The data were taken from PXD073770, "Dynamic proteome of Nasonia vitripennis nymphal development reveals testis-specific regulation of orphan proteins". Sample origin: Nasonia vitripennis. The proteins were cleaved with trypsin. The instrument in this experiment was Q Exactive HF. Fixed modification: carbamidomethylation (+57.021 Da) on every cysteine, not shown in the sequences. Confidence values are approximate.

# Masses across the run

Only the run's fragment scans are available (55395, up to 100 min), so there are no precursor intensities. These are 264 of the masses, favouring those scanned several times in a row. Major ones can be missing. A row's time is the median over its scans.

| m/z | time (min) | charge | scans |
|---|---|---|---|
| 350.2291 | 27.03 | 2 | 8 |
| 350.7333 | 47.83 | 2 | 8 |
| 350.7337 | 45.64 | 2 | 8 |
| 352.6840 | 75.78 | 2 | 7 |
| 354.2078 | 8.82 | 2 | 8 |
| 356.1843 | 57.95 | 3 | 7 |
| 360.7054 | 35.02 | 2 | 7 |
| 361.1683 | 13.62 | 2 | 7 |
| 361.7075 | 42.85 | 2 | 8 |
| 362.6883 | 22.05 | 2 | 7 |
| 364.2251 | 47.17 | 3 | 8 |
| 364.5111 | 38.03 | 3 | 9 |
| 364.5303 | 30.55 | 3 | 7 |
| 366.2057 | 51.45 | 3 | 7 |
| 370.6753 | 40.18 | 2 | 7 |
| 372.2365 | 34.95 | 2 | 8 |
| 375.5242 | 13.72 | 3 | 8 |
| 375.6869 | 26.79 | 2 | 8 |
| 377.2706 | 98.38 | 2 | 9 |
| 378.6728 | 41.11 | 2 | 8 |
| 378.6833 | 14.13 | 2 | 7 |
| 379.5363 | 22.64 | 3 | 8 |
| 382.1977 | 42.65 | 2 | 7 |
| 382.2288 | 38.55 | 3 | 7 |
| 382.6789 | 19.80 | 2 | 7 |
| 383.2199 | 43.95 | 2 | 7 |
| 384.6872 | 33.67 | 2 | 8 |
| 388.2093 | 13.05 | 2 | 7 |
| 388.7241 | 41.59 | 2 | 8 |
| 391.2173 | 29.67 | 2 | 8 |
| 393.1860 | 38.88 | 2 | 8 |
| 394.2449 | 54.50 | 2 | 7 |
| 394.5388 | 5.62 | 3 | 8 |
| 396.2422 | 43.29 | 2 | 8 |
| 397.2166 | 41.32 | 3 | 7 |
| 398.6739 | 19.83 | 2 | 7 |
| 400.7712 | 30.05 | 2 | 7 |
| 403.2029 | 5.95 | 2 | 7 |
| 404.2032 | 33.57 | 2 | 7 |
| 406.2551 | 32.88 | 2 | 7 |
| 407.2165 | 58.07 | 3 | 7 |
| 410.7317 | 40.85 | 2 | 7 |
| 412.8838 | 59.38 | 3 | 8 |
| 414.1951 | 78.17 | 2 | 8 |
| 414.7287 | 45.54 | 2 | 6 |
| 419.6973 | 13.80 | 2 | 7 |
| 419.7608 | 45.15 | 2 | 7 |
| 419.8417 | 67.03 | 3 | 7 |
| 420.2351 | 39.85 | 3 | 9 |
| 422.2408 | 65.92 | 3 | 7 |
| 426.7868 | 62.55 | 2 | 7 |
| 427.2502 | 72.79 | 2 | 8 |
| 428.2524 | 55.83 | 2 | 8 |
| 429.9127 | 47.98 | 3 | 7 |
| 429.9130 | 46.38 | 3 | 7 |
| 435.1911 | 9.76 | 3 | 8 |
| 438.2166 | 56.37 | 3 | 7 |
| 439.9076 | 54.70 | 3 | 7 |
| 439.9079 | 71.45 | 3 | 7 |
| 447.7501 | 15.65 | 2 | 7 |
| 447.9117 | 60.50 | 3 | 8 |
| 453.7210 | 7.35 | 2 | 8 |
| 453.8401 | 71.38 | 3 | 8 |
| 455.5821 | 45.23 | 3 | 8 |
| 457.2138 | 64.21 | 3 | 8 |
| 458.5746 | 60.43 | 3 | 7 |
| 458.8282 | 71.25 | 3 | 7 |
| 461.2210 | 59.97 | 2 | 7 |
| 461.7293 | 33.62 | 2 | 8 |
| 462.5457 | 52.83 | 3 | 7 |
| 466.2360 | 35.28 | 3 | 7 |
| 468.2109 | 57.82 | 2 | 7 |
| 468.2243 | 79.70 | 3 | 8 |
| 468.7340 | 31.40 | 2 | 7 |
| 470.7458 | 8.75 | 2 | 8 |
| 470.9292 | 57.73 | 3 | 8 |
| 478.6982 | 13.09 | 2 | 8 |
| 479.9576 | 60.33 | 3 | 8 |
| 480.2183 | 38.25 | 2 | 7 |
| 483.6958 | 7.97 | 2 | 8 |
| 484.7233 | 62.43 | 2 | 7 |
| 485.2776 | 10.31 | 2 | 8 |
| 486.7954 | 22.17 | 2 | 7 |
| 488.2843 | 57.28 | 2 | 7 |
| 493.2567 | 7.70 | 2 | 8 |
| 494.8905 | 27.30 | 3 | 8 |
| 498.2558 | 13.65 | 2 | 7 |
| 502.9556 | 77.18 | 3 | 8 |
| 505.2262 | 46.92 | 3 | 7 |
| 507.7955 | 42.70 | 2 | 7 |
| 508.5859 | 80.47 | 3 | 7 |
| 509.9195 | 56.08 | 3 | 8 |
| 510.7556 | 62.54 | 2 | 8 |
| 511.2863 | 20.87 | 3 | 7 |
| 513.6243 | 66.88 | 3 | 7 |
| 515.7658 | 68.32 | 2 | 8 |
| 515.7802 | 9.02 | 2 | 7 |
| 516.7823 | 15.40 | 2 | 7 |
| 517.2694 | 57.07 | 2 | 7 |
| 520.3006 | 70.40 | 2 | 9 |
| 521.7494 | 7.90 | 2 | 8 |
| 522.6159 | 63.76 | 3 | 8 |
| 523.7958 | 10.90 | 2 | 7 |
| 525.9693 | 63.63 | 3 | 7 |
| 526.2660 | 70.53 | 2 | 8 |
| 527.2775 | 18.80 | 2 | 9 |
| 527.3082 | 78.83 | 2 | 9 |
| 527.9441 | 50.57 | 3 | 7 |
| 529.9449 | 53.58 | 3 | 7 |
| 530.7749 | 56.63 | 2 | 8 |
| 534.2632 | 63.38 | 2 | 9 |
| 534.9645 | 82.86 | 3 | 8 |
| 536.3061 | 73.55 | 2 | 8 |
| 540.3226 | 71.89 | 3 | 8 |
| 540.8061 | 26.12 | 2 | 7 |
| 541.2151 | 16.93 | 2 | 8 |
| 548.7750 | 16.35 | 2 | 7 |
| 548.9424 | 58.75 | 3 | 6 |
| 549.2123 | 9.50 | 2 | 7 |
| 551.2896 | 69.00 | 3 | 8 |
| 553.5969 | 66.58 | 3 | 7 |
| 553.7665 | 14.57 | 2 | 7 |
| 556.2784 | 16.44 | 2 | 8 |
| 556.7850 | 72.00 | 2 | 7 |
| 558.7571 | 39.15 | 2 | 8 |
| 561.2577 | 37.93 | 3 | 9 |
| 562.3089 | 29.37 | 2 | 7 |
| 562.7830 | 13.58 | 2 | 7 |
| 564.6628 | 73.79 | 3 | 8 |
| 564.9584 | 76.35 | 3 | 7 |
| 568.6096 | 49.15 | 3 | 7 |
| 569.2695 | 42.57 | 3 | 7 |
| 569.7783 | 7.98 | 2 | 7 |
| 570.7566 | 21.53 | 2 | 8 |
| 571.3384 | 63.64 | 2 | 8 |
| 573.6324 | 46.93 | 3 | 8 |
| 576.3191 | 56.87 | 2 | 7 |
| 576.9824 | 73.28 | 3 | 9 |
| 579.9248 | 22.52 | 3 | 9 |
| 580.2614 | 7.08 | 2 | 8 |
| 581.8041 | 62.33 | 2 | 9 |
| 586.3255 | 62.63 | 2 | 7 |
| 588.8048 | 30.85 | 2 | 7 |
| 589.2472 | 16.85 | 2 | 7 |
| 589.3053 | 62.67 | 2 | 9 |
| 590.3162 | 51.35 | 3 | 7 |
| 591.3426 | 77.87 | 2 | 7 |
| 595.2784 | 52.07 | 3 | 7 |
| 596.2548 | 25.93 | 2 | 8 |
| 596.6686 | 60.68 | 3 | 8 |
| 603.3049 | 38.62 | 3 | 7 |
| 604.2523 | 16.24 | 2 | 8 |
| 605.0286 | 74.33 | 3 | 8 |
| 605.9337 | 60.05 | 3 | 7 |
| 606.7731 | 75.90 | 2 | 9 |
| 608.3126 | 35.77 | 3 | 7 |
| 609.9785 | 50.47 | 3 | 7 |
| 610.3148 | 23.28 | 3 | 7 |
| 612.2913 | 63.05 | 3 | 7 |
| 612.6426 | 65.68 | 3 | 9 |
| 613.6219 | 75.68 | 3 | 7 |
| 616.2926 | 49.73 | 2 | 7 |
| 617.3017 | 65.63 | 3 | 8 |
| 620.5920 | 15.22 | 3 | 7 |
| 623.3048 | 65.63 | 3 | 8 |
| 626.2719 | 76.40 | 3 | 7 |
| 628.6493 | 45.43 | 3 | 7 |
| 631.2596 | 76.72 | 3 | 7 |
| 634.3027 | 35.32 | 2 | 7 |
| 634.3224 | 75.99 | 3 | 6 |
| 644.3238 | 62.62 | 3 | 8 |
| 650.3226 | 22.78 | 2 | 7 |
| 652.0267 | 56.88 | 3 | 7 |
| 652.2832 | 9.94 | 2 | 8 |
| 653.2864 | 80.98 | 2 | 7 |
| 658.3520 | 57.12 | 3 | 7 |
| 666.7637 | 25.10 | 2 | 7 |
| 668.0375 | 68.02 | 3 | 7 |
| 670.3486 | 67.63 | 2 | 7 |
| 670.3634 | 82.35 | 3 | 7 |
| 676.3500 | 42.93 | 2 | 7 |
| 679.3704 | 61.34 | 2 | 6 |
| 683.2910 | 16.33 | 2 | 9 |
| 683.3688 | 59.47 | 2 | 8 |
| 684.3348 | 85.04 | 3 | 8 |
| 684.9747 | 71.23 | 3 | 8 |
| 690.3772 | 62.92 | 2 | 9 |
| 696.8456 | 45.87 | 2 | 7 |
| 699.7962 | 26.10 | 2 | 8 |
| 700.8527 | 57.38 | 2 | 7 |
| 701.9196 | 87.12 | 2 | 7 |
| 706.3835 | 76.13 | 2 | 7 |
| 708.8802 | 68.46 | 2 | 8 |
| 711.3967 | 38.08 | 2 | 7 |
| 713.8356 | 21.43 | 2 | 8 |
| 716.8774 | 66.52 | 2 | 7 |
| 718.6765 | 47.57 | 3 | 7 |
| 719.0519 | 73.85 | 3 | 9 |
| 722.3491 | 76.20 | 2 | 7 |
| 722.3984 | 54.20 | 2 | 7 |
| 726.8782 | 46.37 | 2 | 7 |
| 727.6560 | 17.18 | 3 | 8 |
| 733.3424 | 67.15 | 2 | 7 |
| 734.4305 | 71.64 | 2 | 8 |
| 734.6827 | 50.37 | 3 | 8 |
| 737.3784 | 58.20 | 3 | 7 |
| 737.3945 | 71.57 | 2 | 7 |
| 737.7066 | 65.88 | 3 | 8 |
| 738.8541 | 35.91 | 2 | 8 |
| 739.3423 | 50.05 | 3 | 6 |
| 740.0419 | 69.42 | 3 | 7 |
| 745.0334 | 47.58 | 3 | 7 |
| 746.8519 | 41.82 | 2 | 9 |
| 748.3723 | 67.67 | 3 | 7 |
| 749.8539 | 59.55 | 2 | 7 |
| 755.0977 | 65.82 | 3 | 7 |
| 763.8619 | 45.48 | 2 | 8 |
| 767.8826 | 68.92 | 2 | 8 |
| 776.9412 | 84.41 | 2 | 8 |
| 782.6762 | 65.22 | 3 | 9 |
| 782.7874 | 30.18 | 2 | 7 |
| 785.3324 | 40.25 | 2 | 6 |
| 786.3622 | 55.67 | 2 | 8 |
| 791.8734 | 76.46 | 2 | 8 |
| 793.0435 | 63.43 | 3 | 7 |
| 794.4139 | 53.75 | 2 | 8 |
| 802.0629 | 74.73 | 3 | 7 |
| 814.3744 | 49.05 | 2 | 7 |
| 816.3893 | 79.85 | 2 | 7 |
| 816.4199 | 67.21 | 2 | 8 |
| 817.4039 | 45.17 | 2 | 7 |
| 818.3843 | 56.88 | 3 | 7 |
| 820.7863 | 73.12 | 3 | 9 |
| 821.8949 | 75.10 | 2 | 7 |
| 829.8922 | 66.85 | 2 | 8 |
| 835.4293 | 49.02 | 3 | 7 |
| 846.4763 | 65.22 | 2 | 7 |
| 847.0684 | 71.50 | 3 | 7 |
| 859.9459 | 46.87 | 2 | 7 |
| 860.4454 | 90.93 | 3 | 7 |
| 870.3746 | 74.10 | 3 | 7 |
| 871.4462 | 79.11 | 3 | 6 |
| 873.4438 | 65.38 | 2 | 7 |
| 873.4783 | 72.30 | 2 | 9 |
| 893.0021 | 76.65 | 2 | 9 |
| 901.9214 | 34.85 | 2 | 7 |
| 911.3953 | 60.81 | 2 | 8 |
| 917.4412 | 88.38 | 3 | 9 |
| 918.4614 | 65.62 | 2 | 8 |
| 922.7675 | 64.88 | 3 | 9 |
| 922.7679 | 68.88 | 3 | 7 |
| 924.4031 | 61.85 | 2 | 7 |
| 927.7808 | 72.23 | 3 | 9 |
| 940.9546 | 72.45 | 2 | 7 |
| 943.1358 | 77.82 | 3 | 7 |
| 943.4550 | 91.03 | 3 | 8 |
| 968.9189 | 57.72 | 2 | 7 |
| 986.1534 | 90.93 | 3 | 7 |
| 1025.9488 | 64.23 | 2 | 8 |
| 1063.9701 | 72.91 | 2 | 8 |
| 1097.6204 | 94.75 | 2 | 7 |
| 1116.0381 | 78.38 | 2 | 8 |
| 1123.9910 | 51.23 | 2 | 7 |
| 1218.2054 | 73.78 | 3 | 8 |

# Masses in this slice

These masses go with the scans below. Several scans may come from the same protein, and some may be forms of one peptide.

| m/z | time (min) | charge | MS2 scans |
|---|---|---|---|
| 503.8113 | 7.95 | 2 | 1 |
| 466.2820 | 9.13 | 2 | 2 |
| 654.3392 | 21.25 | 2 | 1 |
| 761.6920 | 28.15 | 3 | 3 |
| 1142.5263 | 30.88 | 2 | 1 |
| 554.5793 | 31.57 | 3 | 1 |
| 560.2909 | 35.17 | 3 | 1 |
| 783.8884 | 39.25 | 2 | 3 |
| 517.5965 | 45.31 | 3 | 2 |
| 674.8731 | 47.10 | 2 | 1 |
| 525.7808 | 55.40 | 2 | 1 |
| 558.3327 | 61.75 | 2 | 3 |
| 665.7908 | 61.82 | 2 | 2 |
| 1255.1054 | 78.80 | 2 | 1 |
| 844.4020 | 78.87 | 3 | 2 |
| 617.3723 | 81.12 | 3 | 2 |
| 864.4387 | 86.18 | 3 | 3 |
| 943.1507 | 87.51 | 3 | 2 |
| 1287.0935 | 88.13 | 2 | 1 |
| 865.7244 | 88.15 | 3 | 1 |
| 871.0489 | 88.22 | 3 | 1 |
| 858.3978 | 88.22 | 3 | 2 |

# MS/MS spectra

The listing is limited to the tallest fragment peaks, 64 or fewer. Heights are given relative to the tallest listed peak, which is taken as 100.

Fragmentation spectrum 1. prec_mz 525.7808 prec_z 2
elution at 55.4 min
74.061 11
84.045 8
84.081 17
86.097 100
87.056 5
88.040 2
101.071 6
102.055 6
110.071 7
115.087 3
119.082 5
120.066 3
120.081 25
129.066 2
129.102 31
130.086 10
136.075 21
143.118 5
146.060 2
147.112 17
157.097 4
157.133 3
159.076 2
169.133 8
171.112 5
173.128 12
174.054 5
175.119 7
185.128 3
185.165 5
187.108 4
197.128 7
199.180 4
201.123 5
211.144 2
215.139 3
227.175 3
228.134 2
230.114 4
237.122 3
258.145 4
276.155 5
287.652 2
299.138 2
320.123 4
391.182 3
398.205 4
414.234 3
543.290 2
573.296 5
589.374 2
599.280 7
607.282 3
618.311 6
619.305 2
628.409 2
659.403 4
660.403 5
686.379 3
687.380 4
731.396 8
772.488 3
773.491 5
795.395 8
Call: no peptide assigned

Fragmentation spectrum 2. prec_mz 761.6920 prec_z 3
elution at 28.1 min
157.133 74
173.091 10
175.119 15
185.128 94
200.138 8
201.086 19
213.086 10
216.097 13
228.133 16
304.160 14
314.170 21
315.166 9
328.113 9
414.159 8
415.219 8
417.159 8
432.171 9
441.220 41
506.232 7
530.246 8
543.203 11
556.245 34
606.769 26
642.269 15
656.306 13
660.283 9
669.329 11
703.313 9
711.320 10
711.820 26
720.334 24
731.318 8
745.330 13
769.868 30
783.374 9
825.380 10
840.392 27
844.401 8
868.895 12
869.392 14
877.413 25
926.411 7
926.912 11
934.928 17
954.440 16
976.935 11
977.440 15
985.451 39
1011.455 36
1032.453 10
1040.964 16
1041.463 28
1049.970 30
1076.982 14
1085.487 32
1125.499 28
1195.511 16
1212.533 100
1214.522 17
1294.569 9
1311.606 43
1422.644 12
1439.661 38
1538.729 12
Call: IAETDSQVQVSNGNGNIDHER
How sure: near certain, 99%
Other possibilities: none
Protein: E1 ubiquitin-activating enzyme (A0A7M7T829)
Marked peaks: 175.119 (y1); 304.160 (y2); 441.220 (y3); 556.245 (y4); 669.329 (y5); 783.374 (y6); 840.392 (y7); 954.440 (y8); 1011.455 (y9); 506.232 (y9^2); 1125.499 (y10); 1212.533 (y11); 606.769 (y11^2); 1311.606 (y12); 656.306 (y12^2); 1439.661 (y13); 720.334 (y13^2); 1538.729 (y14); 769.868 (y14^2); 877.413 (y16^2); 934.928 (y17^2); 985.451 (y18^2); 1049.970 (y19^2); 1085.487 (y20^2); 185.128 (b2); 314.170 (b3); 415.219 (b4); 530.246 (b5); 745.330 (b7); 844.401 (b8); 1195.511 (y11-17); 1294.569 (y12-17); 1422.644 (y13-17); 711.320 (y13-18^2); 711.820 (y13-17^2); 825.380 (y15-17^2); 868.895 (y16-17^2); 926.411 (y17-17^2); 976.935 (y18-17^2); 1040.964 (y19-18^2); 1041.463 (y19-17^2); 1076.982 (y20-17^2); 157.133 (a2); 173.091 (int AE-28); 200.138 (int QV-28); 201.086 (int AE); 216.097 (int SQ); 228.133 (int QV); 315.166 (int SQV); 417.159 (int AETD); 432.171 (int TDSQ); 869.392 (y16-17^2 13C); 926.912 (y17-17^2 13C); 977.440 (y18-17^2 13C)

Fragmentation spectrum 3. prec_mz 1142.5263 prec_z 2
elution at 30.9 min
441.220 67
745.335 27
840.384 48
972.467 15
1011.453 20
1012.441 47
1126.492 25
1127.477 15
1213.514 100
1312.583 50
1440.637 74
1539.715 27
Against scan 2, the neutral mass is about 0.98 Da heavier. Shared peaks include scan 2's b7, y3 and y7. Shifted by that mass: that scan's y9 to 1012.441, y10 to 1126.492, y11 to 1213.514, y12 to 1312.583, y13 to 1440.637.
Call: IAETDSQVQVSNGN[Deamidated]GNIDHER
How sure: likely, 80%
Other possibilities: IAETDSQVQVSN[Deamidated]GNGNIDHER (long shot, 5%)
These differ only in where the modification sits.
Protein: E1 ubiquitin-activating enzyme (A0A7M7T829)
Marked peaks (top candidate): 441.220 (y3); 840.384 (y7); 1012.441 (y9); 1126.492 (y10); 1213.514 (y11); 1312.583 (y12); 1440.637 (y13); 1539.715 (y14); 745.335 (b7); 972.467 (b9)

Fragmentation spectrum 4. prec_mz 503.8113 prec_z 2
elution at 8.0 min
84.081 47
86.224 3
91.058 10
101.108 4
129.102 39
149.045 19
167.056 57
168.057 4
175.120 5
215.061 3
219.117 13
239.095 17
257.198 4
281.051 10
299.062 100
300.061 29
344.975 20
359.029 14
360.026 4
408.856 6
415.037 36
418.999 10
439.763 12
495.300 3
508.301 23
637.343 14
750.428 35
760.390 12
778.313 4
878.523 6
Call: KKLEPHVR
How sure: near certain, 99%
Other possibilities: none
Protein: E1 ubiquitin-activating enzyme (A0A7M7T829)
Marked peaks: 175.120 (y1); 508.301 (y4); 637.343 (y5); 750.428 (y6); 878.523 (y7); 439.763 (y7^2); 257.198 (b2); 101.108 (a1); 495.300 (prec-17^2); 84.081 (Imm-K-17)

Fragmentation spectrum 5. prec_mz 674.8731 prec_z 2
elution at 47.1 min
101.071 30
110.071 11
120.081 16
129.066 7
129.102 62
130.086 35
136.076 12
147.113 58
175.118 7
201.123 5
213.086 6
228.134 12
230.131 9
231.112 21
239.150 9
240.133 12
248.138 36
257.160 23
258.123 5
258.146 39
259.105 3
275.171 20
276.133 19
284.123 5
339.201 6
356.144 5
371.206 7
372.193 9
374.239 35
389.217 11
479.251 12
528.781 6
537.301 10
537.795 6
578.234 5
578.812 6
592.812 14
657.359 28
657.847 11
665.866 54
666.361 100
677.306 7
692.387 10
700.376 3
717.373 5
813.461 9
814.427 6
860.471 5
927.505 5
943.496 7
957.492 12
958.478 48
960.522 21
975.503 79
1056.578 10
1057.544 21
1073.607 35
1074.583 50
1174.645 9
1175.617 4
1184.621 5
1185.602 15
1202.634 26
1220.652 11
Call: QFLFRPADVQK
How sure: near certain, 99%
Other possibilities: none
Protein: E1 ubiquitin-activating enzyme (A0A7M7T829)
Marked peaks: 147.113 (y1); 275.171 (y2); 374.239 (y3); 657.359 (y6); 813.461 (y7); 960.522 (y8); 1073.607 (y9); 537.301 (y9^2); 276.133 (b2); 389.217 (b3); 692.387 (b5); 860.471 (b7); 975.503 (b8); 1074.583 (b9); 537.795 (b9^2); 1202.634 (b10); 129.102 (y1-18); 130.086 (y1-17); 257.160 (y2-18); 258.146 (y2-17); 943.496 (y8-17); 258.123 (b2-18); 259.105 (b2-17); 371.206 (b3-18); 372.193 (b3-17); 957.492 (b8-18); 958.478 (b8-17); 479.251 (b8-18^2); 1056.578 (b9-18); 1057.544 (b9-17); 528.781 (b9-18^2); 1184.621 (b10-18); 1185.602 (b10-17); 592.812 (b10-18^2); 101.071 (a1); 248.138 (a2); 665.866 (prec-18^2); 666.361 (prec-17^2); 228.134 (int VQ); 284.123 (int PAD); 120.081 (Imm-F)

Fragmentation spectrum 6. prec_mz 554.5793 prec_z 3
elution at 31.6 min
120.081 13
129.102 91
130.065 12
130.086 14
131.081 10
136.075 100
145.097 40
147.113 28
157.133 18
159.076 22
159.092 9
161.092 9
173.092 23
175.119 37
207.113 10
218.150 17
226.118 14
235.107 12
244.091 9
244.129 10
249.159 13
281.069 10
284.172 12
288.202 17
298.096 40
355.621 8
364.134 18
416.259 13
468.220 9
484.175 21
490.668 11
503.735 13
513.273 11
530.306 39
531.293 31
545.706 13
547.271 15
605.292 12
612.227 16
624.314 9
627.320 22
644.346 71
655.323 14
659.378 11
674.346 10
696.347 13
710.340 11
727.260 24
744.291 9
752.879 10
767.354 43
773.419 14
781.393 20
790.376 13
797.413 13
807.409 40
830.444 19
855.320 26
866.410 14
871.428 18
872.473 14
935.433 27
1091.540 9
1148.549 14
Call: CHWQDQYNNQIR
How sure: near certain, 99%
Other possibilities: none
Protein: E1 ubiquitin-activating enzyme (A0A7M7T829)
Marked peaks: 175.119 (y1); 288.202 (y2); 416.259 (y3); 530.306 (y4); 644.346 (y5); 807.409 (y6); 298.096 (b2); 484.175 (b3); 612.227 (b4); 727.260 (b5); 364.134 (b5^2); 855.320 (b6); 513.273 (y4-17); 627.320 (y5-17); 790.376 (y6-17); 355.621 (b5-17^2); 244.091 (int QD); 136.075 (Imm-Y); 159.092 (Imm-W)
Further peaks fit a co-eluting peptide: TGLDKGPQVGYEAEAK (3+, m/z 554.95): 147.113 (y1); 159.076 (b2); 218.150 (y2); 547.271 (y5); 767.354 (y7); 797.413 (b8); 1091.540 (y10); 1148.549 (y11)

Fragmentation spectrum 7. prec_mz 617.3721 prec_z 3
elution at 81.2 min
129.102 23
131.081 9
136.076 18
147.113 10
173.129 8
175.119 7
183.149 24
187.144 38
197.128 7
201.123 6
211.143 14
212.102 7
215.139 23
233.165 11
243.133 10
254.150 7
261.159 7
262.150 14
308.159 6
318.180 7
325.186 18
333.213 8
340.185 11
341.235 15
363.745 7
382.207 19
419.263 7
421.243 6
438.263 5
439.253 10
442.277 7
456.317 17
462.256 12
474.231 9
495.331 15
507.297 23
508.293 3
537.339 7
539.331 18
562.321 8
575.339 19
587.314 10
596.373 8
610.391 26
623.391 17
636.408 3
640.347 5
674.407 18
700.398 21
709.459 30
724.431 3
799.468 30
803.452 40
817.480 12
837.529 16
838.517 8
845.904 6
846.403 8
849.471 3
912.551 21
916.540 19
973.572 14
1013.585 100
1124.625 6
Call: TLKLPGVQPLEVLESVK
How sure: near certain, 99%
Other possibilities: none
Protein: E1 ubiquitin-activating enzyme (A0A7M7T829)
Marked peaks: 147.113 (y1); 333.213 (y3); 462.256 (y4); 575.339 (y5); 674.407 (y6); 803.452 (y7); 916.540 (y8); 1013.585 (y9); 507.297 (y9^2); 215.139 (b2); 456.317 (b4); 610.391 (b6); 709.459 (b7); 419.263 (b8^2); 129.102 (y1-18); 1124.625 (y10-17); 562.321 (y10-18^2); 197.128 (b2-18); 187.144 (a2); 183.149 (int LP-28); 211.143 (int LP); 243.133 (int LE); 254.150 (int PGV); 325.186 (int VQP); 340.185 (int PLE); 382.207 (int PGVQ); 439.253 (int PLEV)

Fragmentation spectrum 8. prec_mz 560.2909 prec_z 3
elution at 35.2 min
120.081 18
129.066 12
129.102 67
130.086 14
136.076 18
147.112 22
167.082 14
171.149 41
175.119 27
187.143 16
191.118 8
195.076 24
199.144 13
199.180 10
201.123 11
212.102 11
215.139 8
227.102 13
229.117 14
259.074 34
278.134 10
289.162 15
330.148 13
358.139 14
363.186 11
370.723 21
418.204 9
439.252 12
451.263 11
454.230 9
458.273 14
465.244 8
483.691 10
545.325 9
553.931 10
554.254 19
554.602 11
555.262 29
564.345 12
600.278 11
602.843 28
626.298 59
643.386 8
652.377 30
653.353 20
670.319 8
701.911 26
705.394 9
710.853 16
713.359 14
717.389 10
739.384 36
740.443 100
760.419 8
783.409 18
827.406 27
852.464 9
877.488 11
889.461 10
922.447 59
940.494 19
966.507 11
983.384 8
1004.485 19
Call: KMNPEINIIAHENR
How sure: very likely, 90%
Other possibilities: none
Protein: E1 ubiquitin-activating enzyme (A0A7M7T829)
Marked peaks: 175.119 (y1); 289.162 (y2); 418.204 (y3); 555.262 (y4); 278.134 (y4^2); 626.298 (y5); 739.384 (y6); 852.464 (y7); 966.507 (y8); 653.353 (y11^2); 600.278 (b5); 713.359 (b6); 827.406 (b7); 940.494 (b8); 454.230 (int NPEI)

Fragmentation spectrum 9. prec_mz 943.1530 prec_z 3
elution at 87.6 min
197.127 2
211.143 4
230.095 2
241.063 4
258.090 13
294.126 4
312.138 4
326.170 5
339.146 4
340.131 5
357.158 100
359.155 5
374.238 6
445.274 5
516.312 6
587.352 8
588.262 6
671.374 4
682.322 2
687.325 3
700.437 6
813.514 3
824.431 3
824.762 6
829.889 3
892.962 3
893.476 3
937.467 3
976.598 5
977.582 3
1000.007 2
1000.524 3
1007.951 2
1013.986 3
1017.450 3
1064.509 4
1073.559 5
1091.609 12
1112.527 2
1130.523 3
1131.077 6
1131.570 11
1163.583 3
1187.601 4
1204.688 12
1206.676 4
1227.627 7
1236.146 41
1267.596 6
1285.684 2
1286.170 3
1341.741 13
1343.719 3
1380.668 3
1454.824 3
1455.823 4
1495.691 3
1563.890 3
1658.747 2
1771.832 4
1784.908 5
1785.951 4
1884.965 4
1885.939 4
Call: CPVPLDFDVSNELHLDYIIAAANLK
How sure: near certain, 99%
Other possibilities: none
Protein: E1 ubiquitin-activating enzyme (A0A7M7T829)
Marked peaks: 374.238 (y3); 445.274 (y4); 516.312 (y5); 587.352 (y6); 700.437 (y7); 813.514 (y8); 976.598 (y9); 1091.609 (y10); 1204.688 (y11); 1341.741 (y12); 671.374 (y12^2); 1454.824 (y13); 1073.559 (y19^2); 1131.077 (y20^2); 1187.601 (y21^2); 1236.146 (y22^2); 824.431 (y22^3); 1285.684 (y23^2); 258.090 (b2); 357.158 (b3); 682.322 (b6); 1130.523 (b10); 1007.951 (b17^2); 1064.509 (b18^2); 1227.627 (b22^2); 339.146 (b3-18); 1112.527 (b10-18); 230.095 (a2); 937.467 (prec-17^3); 197.127 (int PV); 211.143 (int PL); 326.170 (int PLD); 588.262 (int PLDFD); 824.762 (y22^3 13C); 1131.570 (y20^2 13C); 1455.823 (y13 13C)

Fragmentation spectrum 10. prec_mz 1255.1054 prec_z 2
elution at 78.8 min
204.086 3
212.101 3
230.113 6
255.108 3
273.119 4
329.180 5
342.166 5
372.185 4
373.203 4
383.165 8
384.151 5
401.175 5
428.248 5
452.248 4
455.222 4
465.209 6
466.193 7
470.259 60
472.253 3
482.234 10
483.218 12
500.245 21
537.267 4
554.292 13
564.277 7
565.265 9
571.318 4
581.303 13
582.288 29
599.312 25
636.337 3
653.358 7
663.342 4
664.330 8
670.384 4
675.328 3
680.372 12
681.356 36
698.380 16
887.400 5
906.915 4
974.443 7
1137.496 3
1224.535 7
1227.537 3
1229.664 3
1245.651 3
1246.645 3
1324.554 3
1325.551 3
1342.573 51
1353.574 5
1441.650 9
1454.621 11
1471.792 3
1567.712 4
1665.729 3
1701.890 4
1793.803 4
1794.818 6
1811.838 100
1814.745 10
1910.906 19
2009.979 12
Call: GNTQVVVPFLTESYSSSQDPPEK
How sure: near certain, 98%
Other possibilities: none
Protein: E1 ubiquitin-activating enzyme (A0A7M7T829)
Marked peaks: 373.203 (y3); 470.259 (y4); 887.400 (y8); 974.443 (y9); 1137.496 (y10); 1224.535 (y11); 1353.574 (y12); 1454.621 (y13); 1567.712 (y14); 1811.838 (y16); 1910.906 (y17); 2009.979 (y18); 273.119 (b3); 401.175 (b4); 500.245 (b5); 599.312 (b6); 698.380 (b7); 452.248 (y4-18); 1793.803 (y16-18); 1794.818 (y16-17); 255.108 (b3-18); 383.165 (b4-18); 384.151 (b4-17); 482.234 (b5-18); 483.218 (b5-17); 581.303 (b6-18); 582.288 (b6-17); 680.372 (b7-18); 681.356 (b7-17); 472.253 (a5); 571.318 (a6); 670.384 (a7); 212.101 (int TQ-18); 230.113 (int TQ); 329.180 (int TQV); 428.248 (int TQVV)

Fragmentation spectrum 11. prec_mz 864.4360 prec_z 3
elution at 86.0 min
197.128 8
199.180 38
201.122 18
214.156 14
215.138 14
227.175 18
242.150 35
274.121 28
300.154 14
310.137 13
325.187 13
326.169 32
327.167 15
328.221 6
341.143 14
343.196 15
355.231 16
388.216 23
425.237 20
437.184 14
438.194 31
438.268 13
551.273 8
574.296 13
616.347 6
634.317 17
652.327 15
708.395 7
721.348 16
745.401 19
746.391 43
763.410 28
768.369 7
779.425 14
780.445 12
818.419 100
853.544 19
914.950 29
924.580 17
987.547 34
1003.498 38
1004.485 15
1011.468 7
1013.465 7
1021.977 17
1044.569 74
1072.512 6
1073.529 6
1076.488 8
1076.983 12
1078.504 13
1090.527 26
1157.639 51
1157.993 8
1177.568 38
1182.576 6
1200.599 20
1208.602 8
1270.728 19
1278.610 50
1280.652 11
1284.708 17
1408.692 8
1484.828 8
Call: QLLFNFPPDQITSSGQPFWSGPK
How sure: near certain, 99%
Other possibilities: none
Protein: E1 ubiquitin-activating enzyme (A0A7M7T829)
Marked peaks: 388.216 (y4); 574.296 (y5); 818.419 (y7); 1003.498 (y9); 1090.527 (y10); 1177.568 (y11); 1278.610 (y12); 914.950 (y17^2); 242.150 (b2); 355.231 (b3); 616.347 (b5); 763.410 (b6); 1200.599 (b10); 1072.512 (y10-18); 745.401 (b6-18); 746.391 (b6-17); 1182.576 (b10-18); 214.156 (a2); 310.137 (int PPD); 325.187 (int QIT-18); 341.143 (int PDQ); 343.196 (int QIT); 652.327 (int PPDQIT)

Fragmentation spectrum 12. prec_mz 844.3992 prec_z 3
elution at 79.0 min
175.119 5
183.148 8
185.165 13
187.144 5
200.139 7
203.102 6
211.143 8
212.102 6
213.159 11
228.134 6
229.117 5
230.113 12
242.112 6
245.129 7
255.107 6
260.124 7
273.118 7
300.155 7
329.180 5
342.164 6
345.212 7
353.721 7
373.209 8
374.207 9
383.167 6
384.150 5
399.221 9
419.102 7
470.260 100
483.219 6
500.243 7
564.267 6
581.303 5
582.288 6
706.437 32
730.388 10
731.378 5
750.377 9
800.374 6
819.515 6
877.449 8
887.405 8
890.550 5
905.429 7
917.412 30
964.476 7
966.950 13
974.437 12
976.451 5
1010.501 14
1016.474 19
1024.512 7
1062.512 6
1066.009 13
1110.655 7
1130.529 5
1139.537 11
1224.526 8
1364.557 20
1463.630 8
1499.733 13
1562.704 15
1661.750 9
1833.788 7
Against scan 10, this peptide measures about 21.98 Da heavier. Recurring here: that scan's b3, b5, y3, y4, y8, y9 and y11.
Call: GNTQVVVPFLTESYSSSQDPPEK, carrying a sodium ion in place of a proton (+21.982 Da) at an undetermined site
How sure: very likely, 90%
Other possibilities: none
Protein: E1 ubiquitin-activating enzyme (A0A7M7T829)
Marked peaks: 373.209 (y3); 470.260 (y4); 800.374 (y7); 887.405 (y8); 974.437 (y9); 1224.526 (y11); 917.412 (y16^2); 1016.474 (y18^2); 1066.009 (y19^2); 273.118 (b3); 500.243 (b5); 255.107 (b3-18); 383.167 (b4-18); 384.150 (b4-17); 483.219 (b5-17); 581.303 (b6-18); 582.288 (b6-17); 200.139 (int QV-28); 212.102 (int TQ-18); 228.134 (int QV); 230.113 (int TQ); 245.129 (int PF); 329.180 (int TQV)

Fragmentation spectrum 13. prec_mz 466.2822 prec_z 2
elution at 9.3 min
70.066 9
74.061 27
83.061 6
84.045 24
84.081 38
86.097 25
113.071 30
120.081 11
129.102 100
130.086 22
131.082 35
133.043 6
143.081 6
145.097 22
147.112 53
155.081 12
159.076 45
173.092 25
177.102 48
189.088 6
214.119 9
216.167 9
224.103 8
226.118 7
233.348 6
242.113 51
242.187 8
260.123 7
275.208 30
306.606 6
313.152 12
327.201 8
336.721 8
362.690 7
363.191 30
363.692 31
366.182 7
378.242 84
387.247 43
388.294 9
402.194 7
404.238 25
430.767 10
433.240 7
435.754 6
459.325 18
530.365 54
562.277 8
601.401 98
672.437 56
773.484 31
Call: ASTAAAAIKK
How sure: near certain, 99%
Other possibilities: none
Protein: E1 ubiquitin-activating enzyme (A0A7M7T829)
Marked peaks: 147.112 (y1); 275.208 (y2); 388.294 (y3); 459.325 (y4); 530.365 (y5); 601.401 (y6); 672.437 (y7); 336.721 (y7^2); 773.484 (y8); 387.247 (y8^2); 430.767 (y9^2); 159.076 (b2); 260.123 (b3); 402.194 (b5); 129.102 (y1-18); 130.086 (y1-17); 378.242 (y8-18^2); 242.113 (b3-18); 313.152 (b4-18); 131.082 (a2); 143.081 (int AA); 145.097 (int TA-28); 155.081 (int TA-18); 173.092 (int TA); 189.088 (int ST); 214.119 (int AAA); 242.187 (int IK); 327.201 (int AAAI); 74.061 (Imm-T); 84.081 (Imm-K-17); 86.097 (Imm-L/I)

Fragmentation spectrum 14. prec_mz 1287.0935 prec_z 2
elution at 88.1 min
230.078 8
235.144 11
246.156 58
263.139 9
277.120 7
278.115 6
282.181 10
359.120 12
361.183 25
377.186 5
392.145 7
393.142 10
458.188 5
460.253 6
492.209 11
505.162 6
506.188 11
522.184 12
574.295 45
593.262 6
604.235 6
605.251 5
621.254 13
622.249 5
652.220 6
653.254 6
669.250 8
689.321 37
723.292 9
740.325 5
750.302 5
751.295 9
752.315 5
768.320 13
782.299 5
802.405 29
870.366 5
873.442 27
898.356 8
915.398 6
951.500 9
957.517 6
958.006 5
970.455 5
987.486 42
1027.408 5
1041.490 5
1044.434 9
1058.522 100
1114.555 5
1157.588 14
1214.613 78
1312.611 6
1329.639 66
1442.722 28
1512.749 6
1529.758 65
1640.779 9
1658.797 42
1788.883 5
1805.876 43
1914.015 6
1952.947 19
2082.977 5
Call: VYNDEFFESLDGVANALDNVDAR
How sure: near certain, 99%
Other possibilities: none
Protein: E1 ubiquitin-activating enzyme (A0A7M7T829)
Marked peaks: 246.156 (y2); 361.183 (y3); 460.253 (y4); 574.295 (y5); 689.321 (y6); 802.405 (y7); 873.442 (y8); 987.486 (y9); 1058.522 (y10); 1157.588 (y11); 1214.613 (y12); 1329.639 (y13); 1442.722 (y14); 1529.758 (y15); 1658.797 (y16); 1805.876 (y17); 1952.947 (y18); 1041.490 (y19^2); 263.139 (b2); 377.186 (b3); 492.209 (b4); 621.254 (b5); 768.320 (b6); 1044.434 (b8); 970.455 (y9-17); 1312.611 (y13-17); 1640.779 (y16-18); 750.302 (b6-18); 751.295 (b6-17); 898.356 (b7-17); 1027.408 (b8-17); 235.144 (a2); 740.325 (a6); 230.078 (int ND); 277.120 (int EF); 278.115 (int YN); 359.120 (int NDE); 392.145 (int DEF); 393.142 (int YND); 506.188 (int NDEF); 522.184 (int YNDE)

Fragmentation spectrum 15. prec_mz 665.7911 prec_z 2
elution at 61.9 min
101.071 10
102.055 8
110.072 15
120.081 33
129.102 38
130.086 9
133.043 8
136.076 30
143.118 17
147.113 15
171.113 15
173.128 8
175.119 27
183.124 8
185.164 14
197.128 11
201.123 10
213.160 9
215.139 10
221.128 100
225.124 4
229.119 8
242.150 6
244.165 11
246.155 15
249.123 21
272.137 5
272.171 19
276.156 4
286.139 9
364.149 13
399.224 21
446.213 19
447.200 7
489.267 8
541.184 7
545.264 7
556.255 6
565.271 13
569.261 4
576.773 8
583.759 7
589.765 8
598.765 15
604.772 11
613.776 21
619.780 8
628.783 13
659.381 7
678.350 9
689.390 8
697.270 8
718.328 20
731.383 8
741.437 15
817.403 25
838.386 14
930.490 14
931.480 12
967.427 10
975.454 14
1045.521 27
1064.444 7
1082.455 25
Call: TFDECITW[Dioxidation]AR
How sure: very likely, 90%
Other possibilities: none
Protein: E1 ubiquitin-activating enzyme (A0A7M7T829)
Marked peaks: 175.119 (y1); 246.155 (y2); 565.271 (y4); 678.350 (y5); 838.386 (y6); 967.427 (y7); 1082.455 (y8); 249.123 (b2); 364.149 (b3); 446.213 (y3-18); 447.200 (y3-17); 1064.444 (y8-18); 221.128 (a2); 102.055 (Imm-E); 120.081 (Imm-F); 133.043 (Imm-C(cam))

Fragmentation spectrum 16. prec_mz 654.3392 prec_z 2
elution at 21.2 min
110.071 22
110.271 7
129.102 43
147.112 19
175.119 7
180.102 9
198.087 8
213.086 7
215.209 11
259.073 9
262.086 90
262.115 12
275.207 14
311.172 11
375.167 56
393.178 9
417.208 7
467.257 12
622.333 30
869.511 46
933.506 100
Call: M[Oxidation]NLPM[Oxidation]SEVVKK
How sure: very likely, 90%
Other possibilities: none
Protein: E1 ubiquitin-activating enzyme (A0A7M7T829)
Marked peaks: 147.112 (y1); 275.207 (y2); 933.506 (y8); 467.257 (y8^2); 262.086 (b2); 375.167 (b3); 129.102 (y1-18); 869.511 (y8-64); 198.087 (b2-64); 311.172 (b3-64)

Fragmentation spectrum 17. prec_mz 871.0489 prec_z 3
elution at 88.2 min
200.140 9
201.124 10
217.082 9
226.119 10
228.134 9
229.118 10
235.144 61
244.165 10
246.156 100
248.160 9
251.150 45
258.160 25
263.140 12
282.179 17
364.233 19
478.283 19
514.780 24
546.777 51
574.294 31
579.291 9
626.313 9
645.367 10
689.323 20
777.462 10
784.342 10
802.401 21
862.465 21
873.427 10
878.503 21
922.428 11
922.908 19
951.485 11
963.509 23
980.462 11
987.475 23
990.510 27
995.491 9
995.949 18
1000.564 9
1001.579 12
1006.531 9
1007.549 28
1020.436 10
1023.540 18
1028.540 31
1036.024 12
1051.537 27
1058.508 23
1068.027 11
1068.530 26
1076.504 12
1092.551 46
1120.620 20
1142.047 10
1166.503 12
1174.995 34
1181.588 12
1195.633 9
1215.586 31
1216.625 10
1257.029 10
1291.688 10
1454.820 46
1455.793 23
Against scan 14, the neutral mass is about 37.95 Da heavier. Recurring here: that scan's b2, y2, y5, y6, y7, y8, y9 and y10.
Call: VYNDEFFESLDGVANALDNVDAR with a calcium ion in place of two protons (+37.947 Da) (unlocalised)
How sure: very likely, 90%
Other possibilities: none
Protein: E1 ubiquitin-activating enzyme (A0A7M7T829)
Marked peaks: 246.156 (y2); 574.294 (y5); 689.323 (y6); 802.401 (y7); 873.427 (y8); 987.475 (y9); 1058.508 (y10); 579.291 (y11^2); 784.342 (y15^2); 922.428 (y17^2); 995.949 (y18^2); 1174.995 (y21^2); 263.140 (b2); 1166.503 (y21-17^2); 235.144 (a2); 228.134 (int GVA)

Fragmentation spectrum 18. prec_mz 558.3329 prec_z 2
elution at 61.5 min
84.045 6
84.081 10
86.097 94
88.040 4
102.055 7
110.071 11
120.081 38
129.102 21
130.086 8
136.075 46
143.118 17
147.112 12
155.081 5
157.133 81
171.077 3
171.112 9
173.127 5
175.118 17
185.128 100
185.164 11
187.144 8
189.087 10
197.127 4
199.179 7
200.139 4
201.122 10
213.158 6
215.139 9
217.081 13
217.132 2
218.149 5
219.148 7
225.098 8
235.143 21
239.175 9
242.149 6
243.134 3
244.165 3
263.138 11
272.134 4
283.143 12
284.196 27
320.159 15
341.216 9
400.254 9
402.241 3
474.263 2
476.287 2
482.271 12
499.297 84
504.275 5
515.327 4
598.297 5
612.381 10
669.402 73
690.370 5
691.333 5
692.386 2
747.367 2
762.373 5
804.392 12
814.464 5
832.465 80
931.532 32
Call: AIVYGIPINR
How sure: near certain, 99%
Other possibilities: none
Protein: E1 ubiquitin-activating enzyme (A0A7M7T829)
Marked peaks: 175.118 (y1); 402.241 (y3); 499.297 (y4); 612.381 (y5); 669.402 (y6); 832.465 (y7); 931.532 (y8); 185.128 (b2); 284.196 (b3); 504.275 (b5); 272.134 (y2-17); 482.271 (y4-17); 157.133 (a2); 476.287 (a5); 143.118 (int GI-28); 171.112 (int GI); 185.164 (int IV-28); 213.158 (int IV); 235.143 (int VY-28); 263.138 (int VY); 320.159 (int VYG); 86.097 (Imm-L/I); 136.075 (Imm-Y)

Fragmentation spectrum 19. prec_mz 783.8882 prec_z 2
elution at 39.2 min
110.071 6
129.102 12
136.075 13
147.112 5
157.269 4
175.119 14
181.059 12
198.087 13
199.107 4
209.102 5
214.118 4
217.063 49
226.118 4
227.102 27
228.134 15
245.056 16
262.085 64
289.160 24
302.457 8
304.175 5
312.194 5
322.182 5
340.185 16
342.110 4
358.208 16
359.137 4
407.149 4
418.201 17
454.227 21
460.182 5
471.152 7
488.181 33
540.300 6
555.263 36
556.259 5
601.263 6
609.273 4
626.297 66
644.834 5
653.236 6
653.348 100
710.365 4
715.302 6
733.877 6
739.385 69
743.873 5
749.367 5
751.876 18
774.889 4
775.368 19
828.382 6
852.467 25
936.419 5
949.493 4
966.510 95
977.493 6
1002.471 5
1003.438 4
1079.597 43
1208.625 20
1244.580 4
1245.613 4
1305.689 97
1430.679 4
Compared with scan 8, this peptide measures about 112.09 Da lighter. Shared peaks include that scan's y2, y3, y4, y5, y6, y7, y8 and y11^2. Shifted by that mass: that scan's b5 to 488.181 (b4 here), b6 to 601.263 (b5 here), b7 to 715.302 (b6 here).
Call: M[Oxidation]NPEINIIAHENR
How sure: near certain, 99%
Other possibilities: none
Protein: E1 ubiquitin-activating enzyme (A0A7M7T829)
Marked peaks: 175.119 (y1); 289.160 (y2); 418.201 (y3); 555.263 (y4); 626.297 (y5); 739.385 (y6); 852.467 (y7); 966.510 (y8); 1079.597 (y9); 540.300 (y9^2); 1208.625 (y10); 1305.689 (y11); 653.348 (y11^2); 710.365 (y12^2); 262.085 (b2); 359.137 (b3); 488.181 (b4); 601.263 (b5); 715.302 (b6); 828.382 (b7); 609.273 (y5-17); 949.493 (y8-17); 644.834 (y11-17^2); 198.087 (b2-64); 245.056 (b2-17); 342.110 (b3-17); 471.152 (b4-17); 460.182 (a4); 774.889 (prec-18^2); 775.368 (prec-17^2); 199.107 (int PE-28); 209.102 (int AH); 227.102 (int PE); 228.134 (int IN); 340.185 (int PEI); 454.227 (int NPEI); 110.071 (Imm-H)

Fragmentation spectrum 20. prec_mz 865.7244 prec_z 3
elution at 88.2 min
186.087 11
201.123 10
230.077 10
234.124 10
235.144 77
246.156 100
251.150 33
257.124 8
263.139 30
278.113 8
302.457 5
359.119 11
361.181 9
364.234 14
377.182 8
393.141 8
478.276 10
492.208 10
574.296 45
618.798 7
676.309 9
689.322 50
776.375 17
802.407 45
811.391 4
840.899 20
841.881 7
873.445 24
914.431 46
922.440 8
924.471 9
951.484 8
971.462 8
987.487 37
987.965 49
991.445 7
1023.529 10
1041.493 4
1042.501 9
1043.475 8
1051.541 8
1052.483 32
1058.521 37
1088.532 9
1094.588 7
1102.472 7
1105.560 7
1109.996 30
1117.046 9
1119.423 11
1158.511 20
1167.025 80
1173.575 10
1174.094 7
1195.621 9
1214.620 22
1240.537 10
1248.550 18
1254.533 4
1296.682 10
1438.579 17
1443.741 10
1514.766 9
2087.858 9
Against scan 14, this peptide measures about 21.98 Da heavier. The peaks in common include that scan's y3, y5, y6, y7, y8, y9, y10 and y12. Moved by the same mass, divided by the ion's charge: that scan's y19^2 to 1052.483.
Call: VYNDEFFESLDGVANALDNVDAR plus a sodium ion in place of a proton (+21.982 Da), site not determined
How sure: very likely, 90%
Other possibilities: none
Protein: E1 ubiquitin-activating enzyme (A0A7M7T829)
Marked peaks: 246.156 (y2); 361.181 (y3); 574.296 (y5); 689.322 (y6); 802.407 (y7); 873.445 (y8); 987.487 (y9); 1058.521 (y10); 1214.620 (y12); 676.309 (y13^2); 776.375 (y15^2); 840.899 (y16^2); 914.431 (y17^2); 987.965 (y18^2); 1052.483 (y19^2); 1109.996 (y20^2); 1167.025 (y21^2); 1248.550 (y22^2); 263.139 (b2); 377.182 (b3); 492.208 (b4); 1438.579 (b12); 1041.493 (y10-17); 1043.475 (y19-18^2); 1158.511 (y21-17^2); 235.144 (a2); 186.087 (int AN); 201.123 (int SL); 230.077 (int ND); 257.124 (int ANA); 278.113 (int YN); 359.119 (int NDE); 393.141 (int YND)

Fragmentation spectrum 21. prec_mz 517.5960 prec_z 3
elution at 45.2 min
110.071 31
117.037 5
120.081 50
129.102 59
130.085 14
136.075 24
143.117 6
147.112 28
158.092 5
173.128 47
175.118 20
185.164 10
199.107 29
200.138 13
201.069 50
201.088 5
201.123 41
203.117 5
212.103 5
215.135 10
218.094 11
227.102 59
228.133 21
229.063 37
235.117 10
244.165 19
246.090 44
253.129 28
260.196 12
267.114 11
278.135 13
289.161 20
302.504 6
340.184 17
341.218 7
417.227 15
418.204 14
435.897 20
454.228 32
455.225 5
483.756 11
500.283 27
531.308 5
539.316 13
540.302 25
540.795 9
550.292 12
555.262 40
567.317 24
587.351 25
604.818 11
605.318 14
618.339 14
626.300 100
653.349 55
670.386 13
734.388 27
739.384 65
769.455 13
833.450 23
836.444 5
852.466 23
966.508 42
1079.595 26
Against scan 19, the neutral mass is about 16.00 Da lighter. Shared peaks include scan 19's y4, y5, y6, y7, y8, y9, y9^2 and y11^2. Moved by the same mass: that scan's b2 to 246.090.
Call: MNPEINIIAHENR
How sure: near certain, 99%
Other possibilities: none
Protein: E1 ubiquitin-activating enzyme (A0A7M7T829)
Marked peaks: 175.118 (y1); 289.161 (y2); 418.204 (y3); 555.262 (y4); 278.135 (y4^2); 626.300 (y5); 739.384 (y6); 852.466 (y7); 966.508 (y8); 483.756 (y8^2); 1079.595 (y9); 540.302 (y9^2); 604.818 (y10^2); 653.349 (y11^2); 246.090 (b2); 158.092 (y1-17); 229.063 (b2-17); 218.094 (a2); 199.107 (int PE-28); 200.138 (int IN-28); 212.103 (int NP); 227.102 (int PE); 228.133 (int IN); 340.184 (int PEI); 341.218 (int INI); 454.228 (int NPEI); 567.317 (int PEINI); 110.071 (Imm-H); 605.318 (y10^2 13C)

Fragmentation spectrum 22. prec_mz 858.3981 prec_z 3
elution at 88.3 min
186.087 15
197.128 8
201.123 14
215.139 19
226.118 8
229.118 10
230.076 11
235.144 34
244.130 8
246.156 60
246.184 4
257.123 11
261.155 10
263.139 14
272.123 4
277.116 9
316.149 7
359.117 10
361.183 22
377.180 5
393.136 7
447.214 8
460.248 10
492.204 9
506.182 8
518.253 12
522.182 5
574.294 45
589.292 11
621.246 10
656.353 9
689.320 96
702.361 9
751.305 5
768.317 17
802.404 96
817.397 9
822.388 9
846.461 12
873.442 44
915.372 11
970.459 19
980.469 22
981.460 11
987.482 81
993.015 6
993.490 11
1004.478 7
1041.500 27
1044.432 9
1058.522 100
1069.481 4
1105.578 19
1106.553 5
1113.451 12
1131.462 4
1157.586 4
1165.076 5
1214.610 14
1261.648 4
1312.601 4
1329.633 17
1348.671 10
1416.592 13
The same neutral mass as scan 14, at another charge and at about the same time. Shared peaks include scan 14's y7, y8, y9, y10, y11, y12, y13 and y19^2.
Call: VYNDEFFESLDGVANALDNVDAR
How sure: near certain, 99%
Other possibilities: none
Protein: E1 ubiquitin-activating enzyme (A0A7M7T829)
Marked peaks: 246.156 (y2); 361.183 (y3); 460.248 (y4); 574.294 (y5); 689.320 (y6); 802.404 (y7); 873.442 (y8); 987.482 (y9); 1058.522 (y10); 1157.586 (y11); 1214.610 (y12); 1329.633 (y13); 1041.500 (y19^2); 263.139 (b2); 377.180 (b3); 492.204 (b4); 621.246 (b5); 768.317 (b6); 1044.432 (b8); 1131.462 (b9); 1416.592 (b12); 970.459 (y9-17); 1312.601 (y13-17); 1113.451 (b9-18); 235.144 (a2); 186.087 (int AN); 201.123 (int SL); 229.118 (int LD); 230.076 (int ND); 257.123 (int ANA); 272.123 (int DGV); 277.116 (int EF); 316.149 (int SLD); 359.117 (int NDE); 393.136 (int YND); 522.182 (int YNDE)

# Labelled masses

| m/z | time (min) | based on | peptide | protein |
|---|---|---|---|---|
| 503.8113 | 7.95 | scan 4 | KKLEPHVR | E1 ubiquitin-activating enzyme (A0A7M7T829) |
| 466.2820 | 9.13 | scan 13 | ASTAAAAIKK | E1 ubiquitin-activating enzyme (A0A7M7T829) |
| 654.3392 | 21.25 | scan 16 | M[Oxidation]NLPM[Oxidation]SEVVKK | E1 ubiquitin-activating enzyme (A0A7M7T829) |
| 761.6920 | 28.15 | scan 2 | IAETDSQVQVSNGNGNIDHER | E1 ubiquitin-activating enzyme (A0A7M7T829) |
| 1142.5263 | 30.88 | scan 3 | IAETDSQVQVSNGN[Deamidated]GNIDHER (site uncertain) | E1 ubiquitin-activating enzyme (A0A7M7T829) |
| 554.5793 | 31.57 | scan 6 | CHWQDQYNNQIR | E1 ubiquitin-activating enzyme (A0A7M7T829) |
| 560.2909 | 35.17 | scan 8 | KMNPEINIIAHENR | E1 ubiquitin-activating enzyme (A0A7M7T829) |
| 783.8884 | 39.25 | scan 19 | M[Oxidation]NPEINIIAHENR | E1 ubiquitin-activating enzyme (A0A7M7T829) |
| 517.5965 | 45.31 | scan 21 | MNPEINIIAHENR | E1 ubiquitin-activating enzyme (A0A7M7T829) |
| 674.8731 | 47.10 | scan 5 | QFLFRPADVQK | E1 ubiquitin-activating enzyme (A0A7M7T829) |
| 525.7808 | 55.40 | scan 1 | unlabelled | - |
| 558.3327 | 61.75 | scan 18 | AIVYGIPINR | E1 ubiquitin-activating enzyme (A0A7M7T829) |
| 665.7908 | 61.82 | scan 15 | TFDECITW[Dioxidation]AR | E1 ubiquitin-activating enzyme (A0A7M7T829) |
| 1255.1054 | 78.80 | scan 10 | GNTQVVVPFLTESYSSSQDPPEK | E1 ubiquitin-activating enzyme (A0A7M7T829) |
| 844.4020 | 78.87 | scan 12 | GNTQVVVPFLTESYSSSQDPPEK and a sodium ion in place of a proton (+21.982 Da), position not fixed by the fragments | E1 ubiquitin-activating enzyme (A0A7M7T829) |
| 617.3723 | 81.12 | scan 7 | TLKLPGVQPLEVLESVK | E1 ubiquitin-activating enzyme (A0A7M7T829) |
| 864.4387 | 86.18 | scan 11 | QLLFNFPPDQITSSGQPFWSGPK | E1 ubiquitin-activating enzyme (A0A7M7T829) |
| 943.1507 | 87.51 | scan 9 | CPVPLDFDVSNELHLDYIIAAANLK | E1 ubiquitin-activating enzyme (A0A7M7T829) |
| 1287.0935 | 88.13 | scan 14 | VYNDEFFESLDGVANALDNVDAR | E1 ubiquitin-activating enzyme (A0A7M7T829) |
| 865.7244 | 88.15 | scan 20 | VYNDEFFESLDGVANALDNVDAR with a sodium ion in place of a proton (+21.982 Da); the site is not settled | E1 ubiquitin-activating enzyme (A0A7M7T829) |
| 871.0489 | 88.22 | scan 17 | VYNDEFFESLDGVANALDNVDAR with a calcium ion in place of two protons (+37.947 Da); the site is not settled | E1 ubiquitin-activating enzyme (A0A7M7T829) |
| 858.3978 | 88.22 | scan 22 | VYNDEFFESLDGVANALDNVDAR | E1 ubiquitin-activating enzyme (A0A7M7T829) |

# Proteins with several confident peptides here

- Scans 2, 3, 4, 5, 6, 7, 8, 9, 10, 11, 12, 13, 14, 15, 16, 17, 18, 19, 20, 21 and 22: 15 peptides of E1 ubiquitin-activating enzyme (A0A7M7T829). These scans cover residues 512-522, 525-547, 555-577, 601-623, 672-688, 698-742, 744-778, 803-823, 1003-1013 and 1017-1024 of its 1050 residues.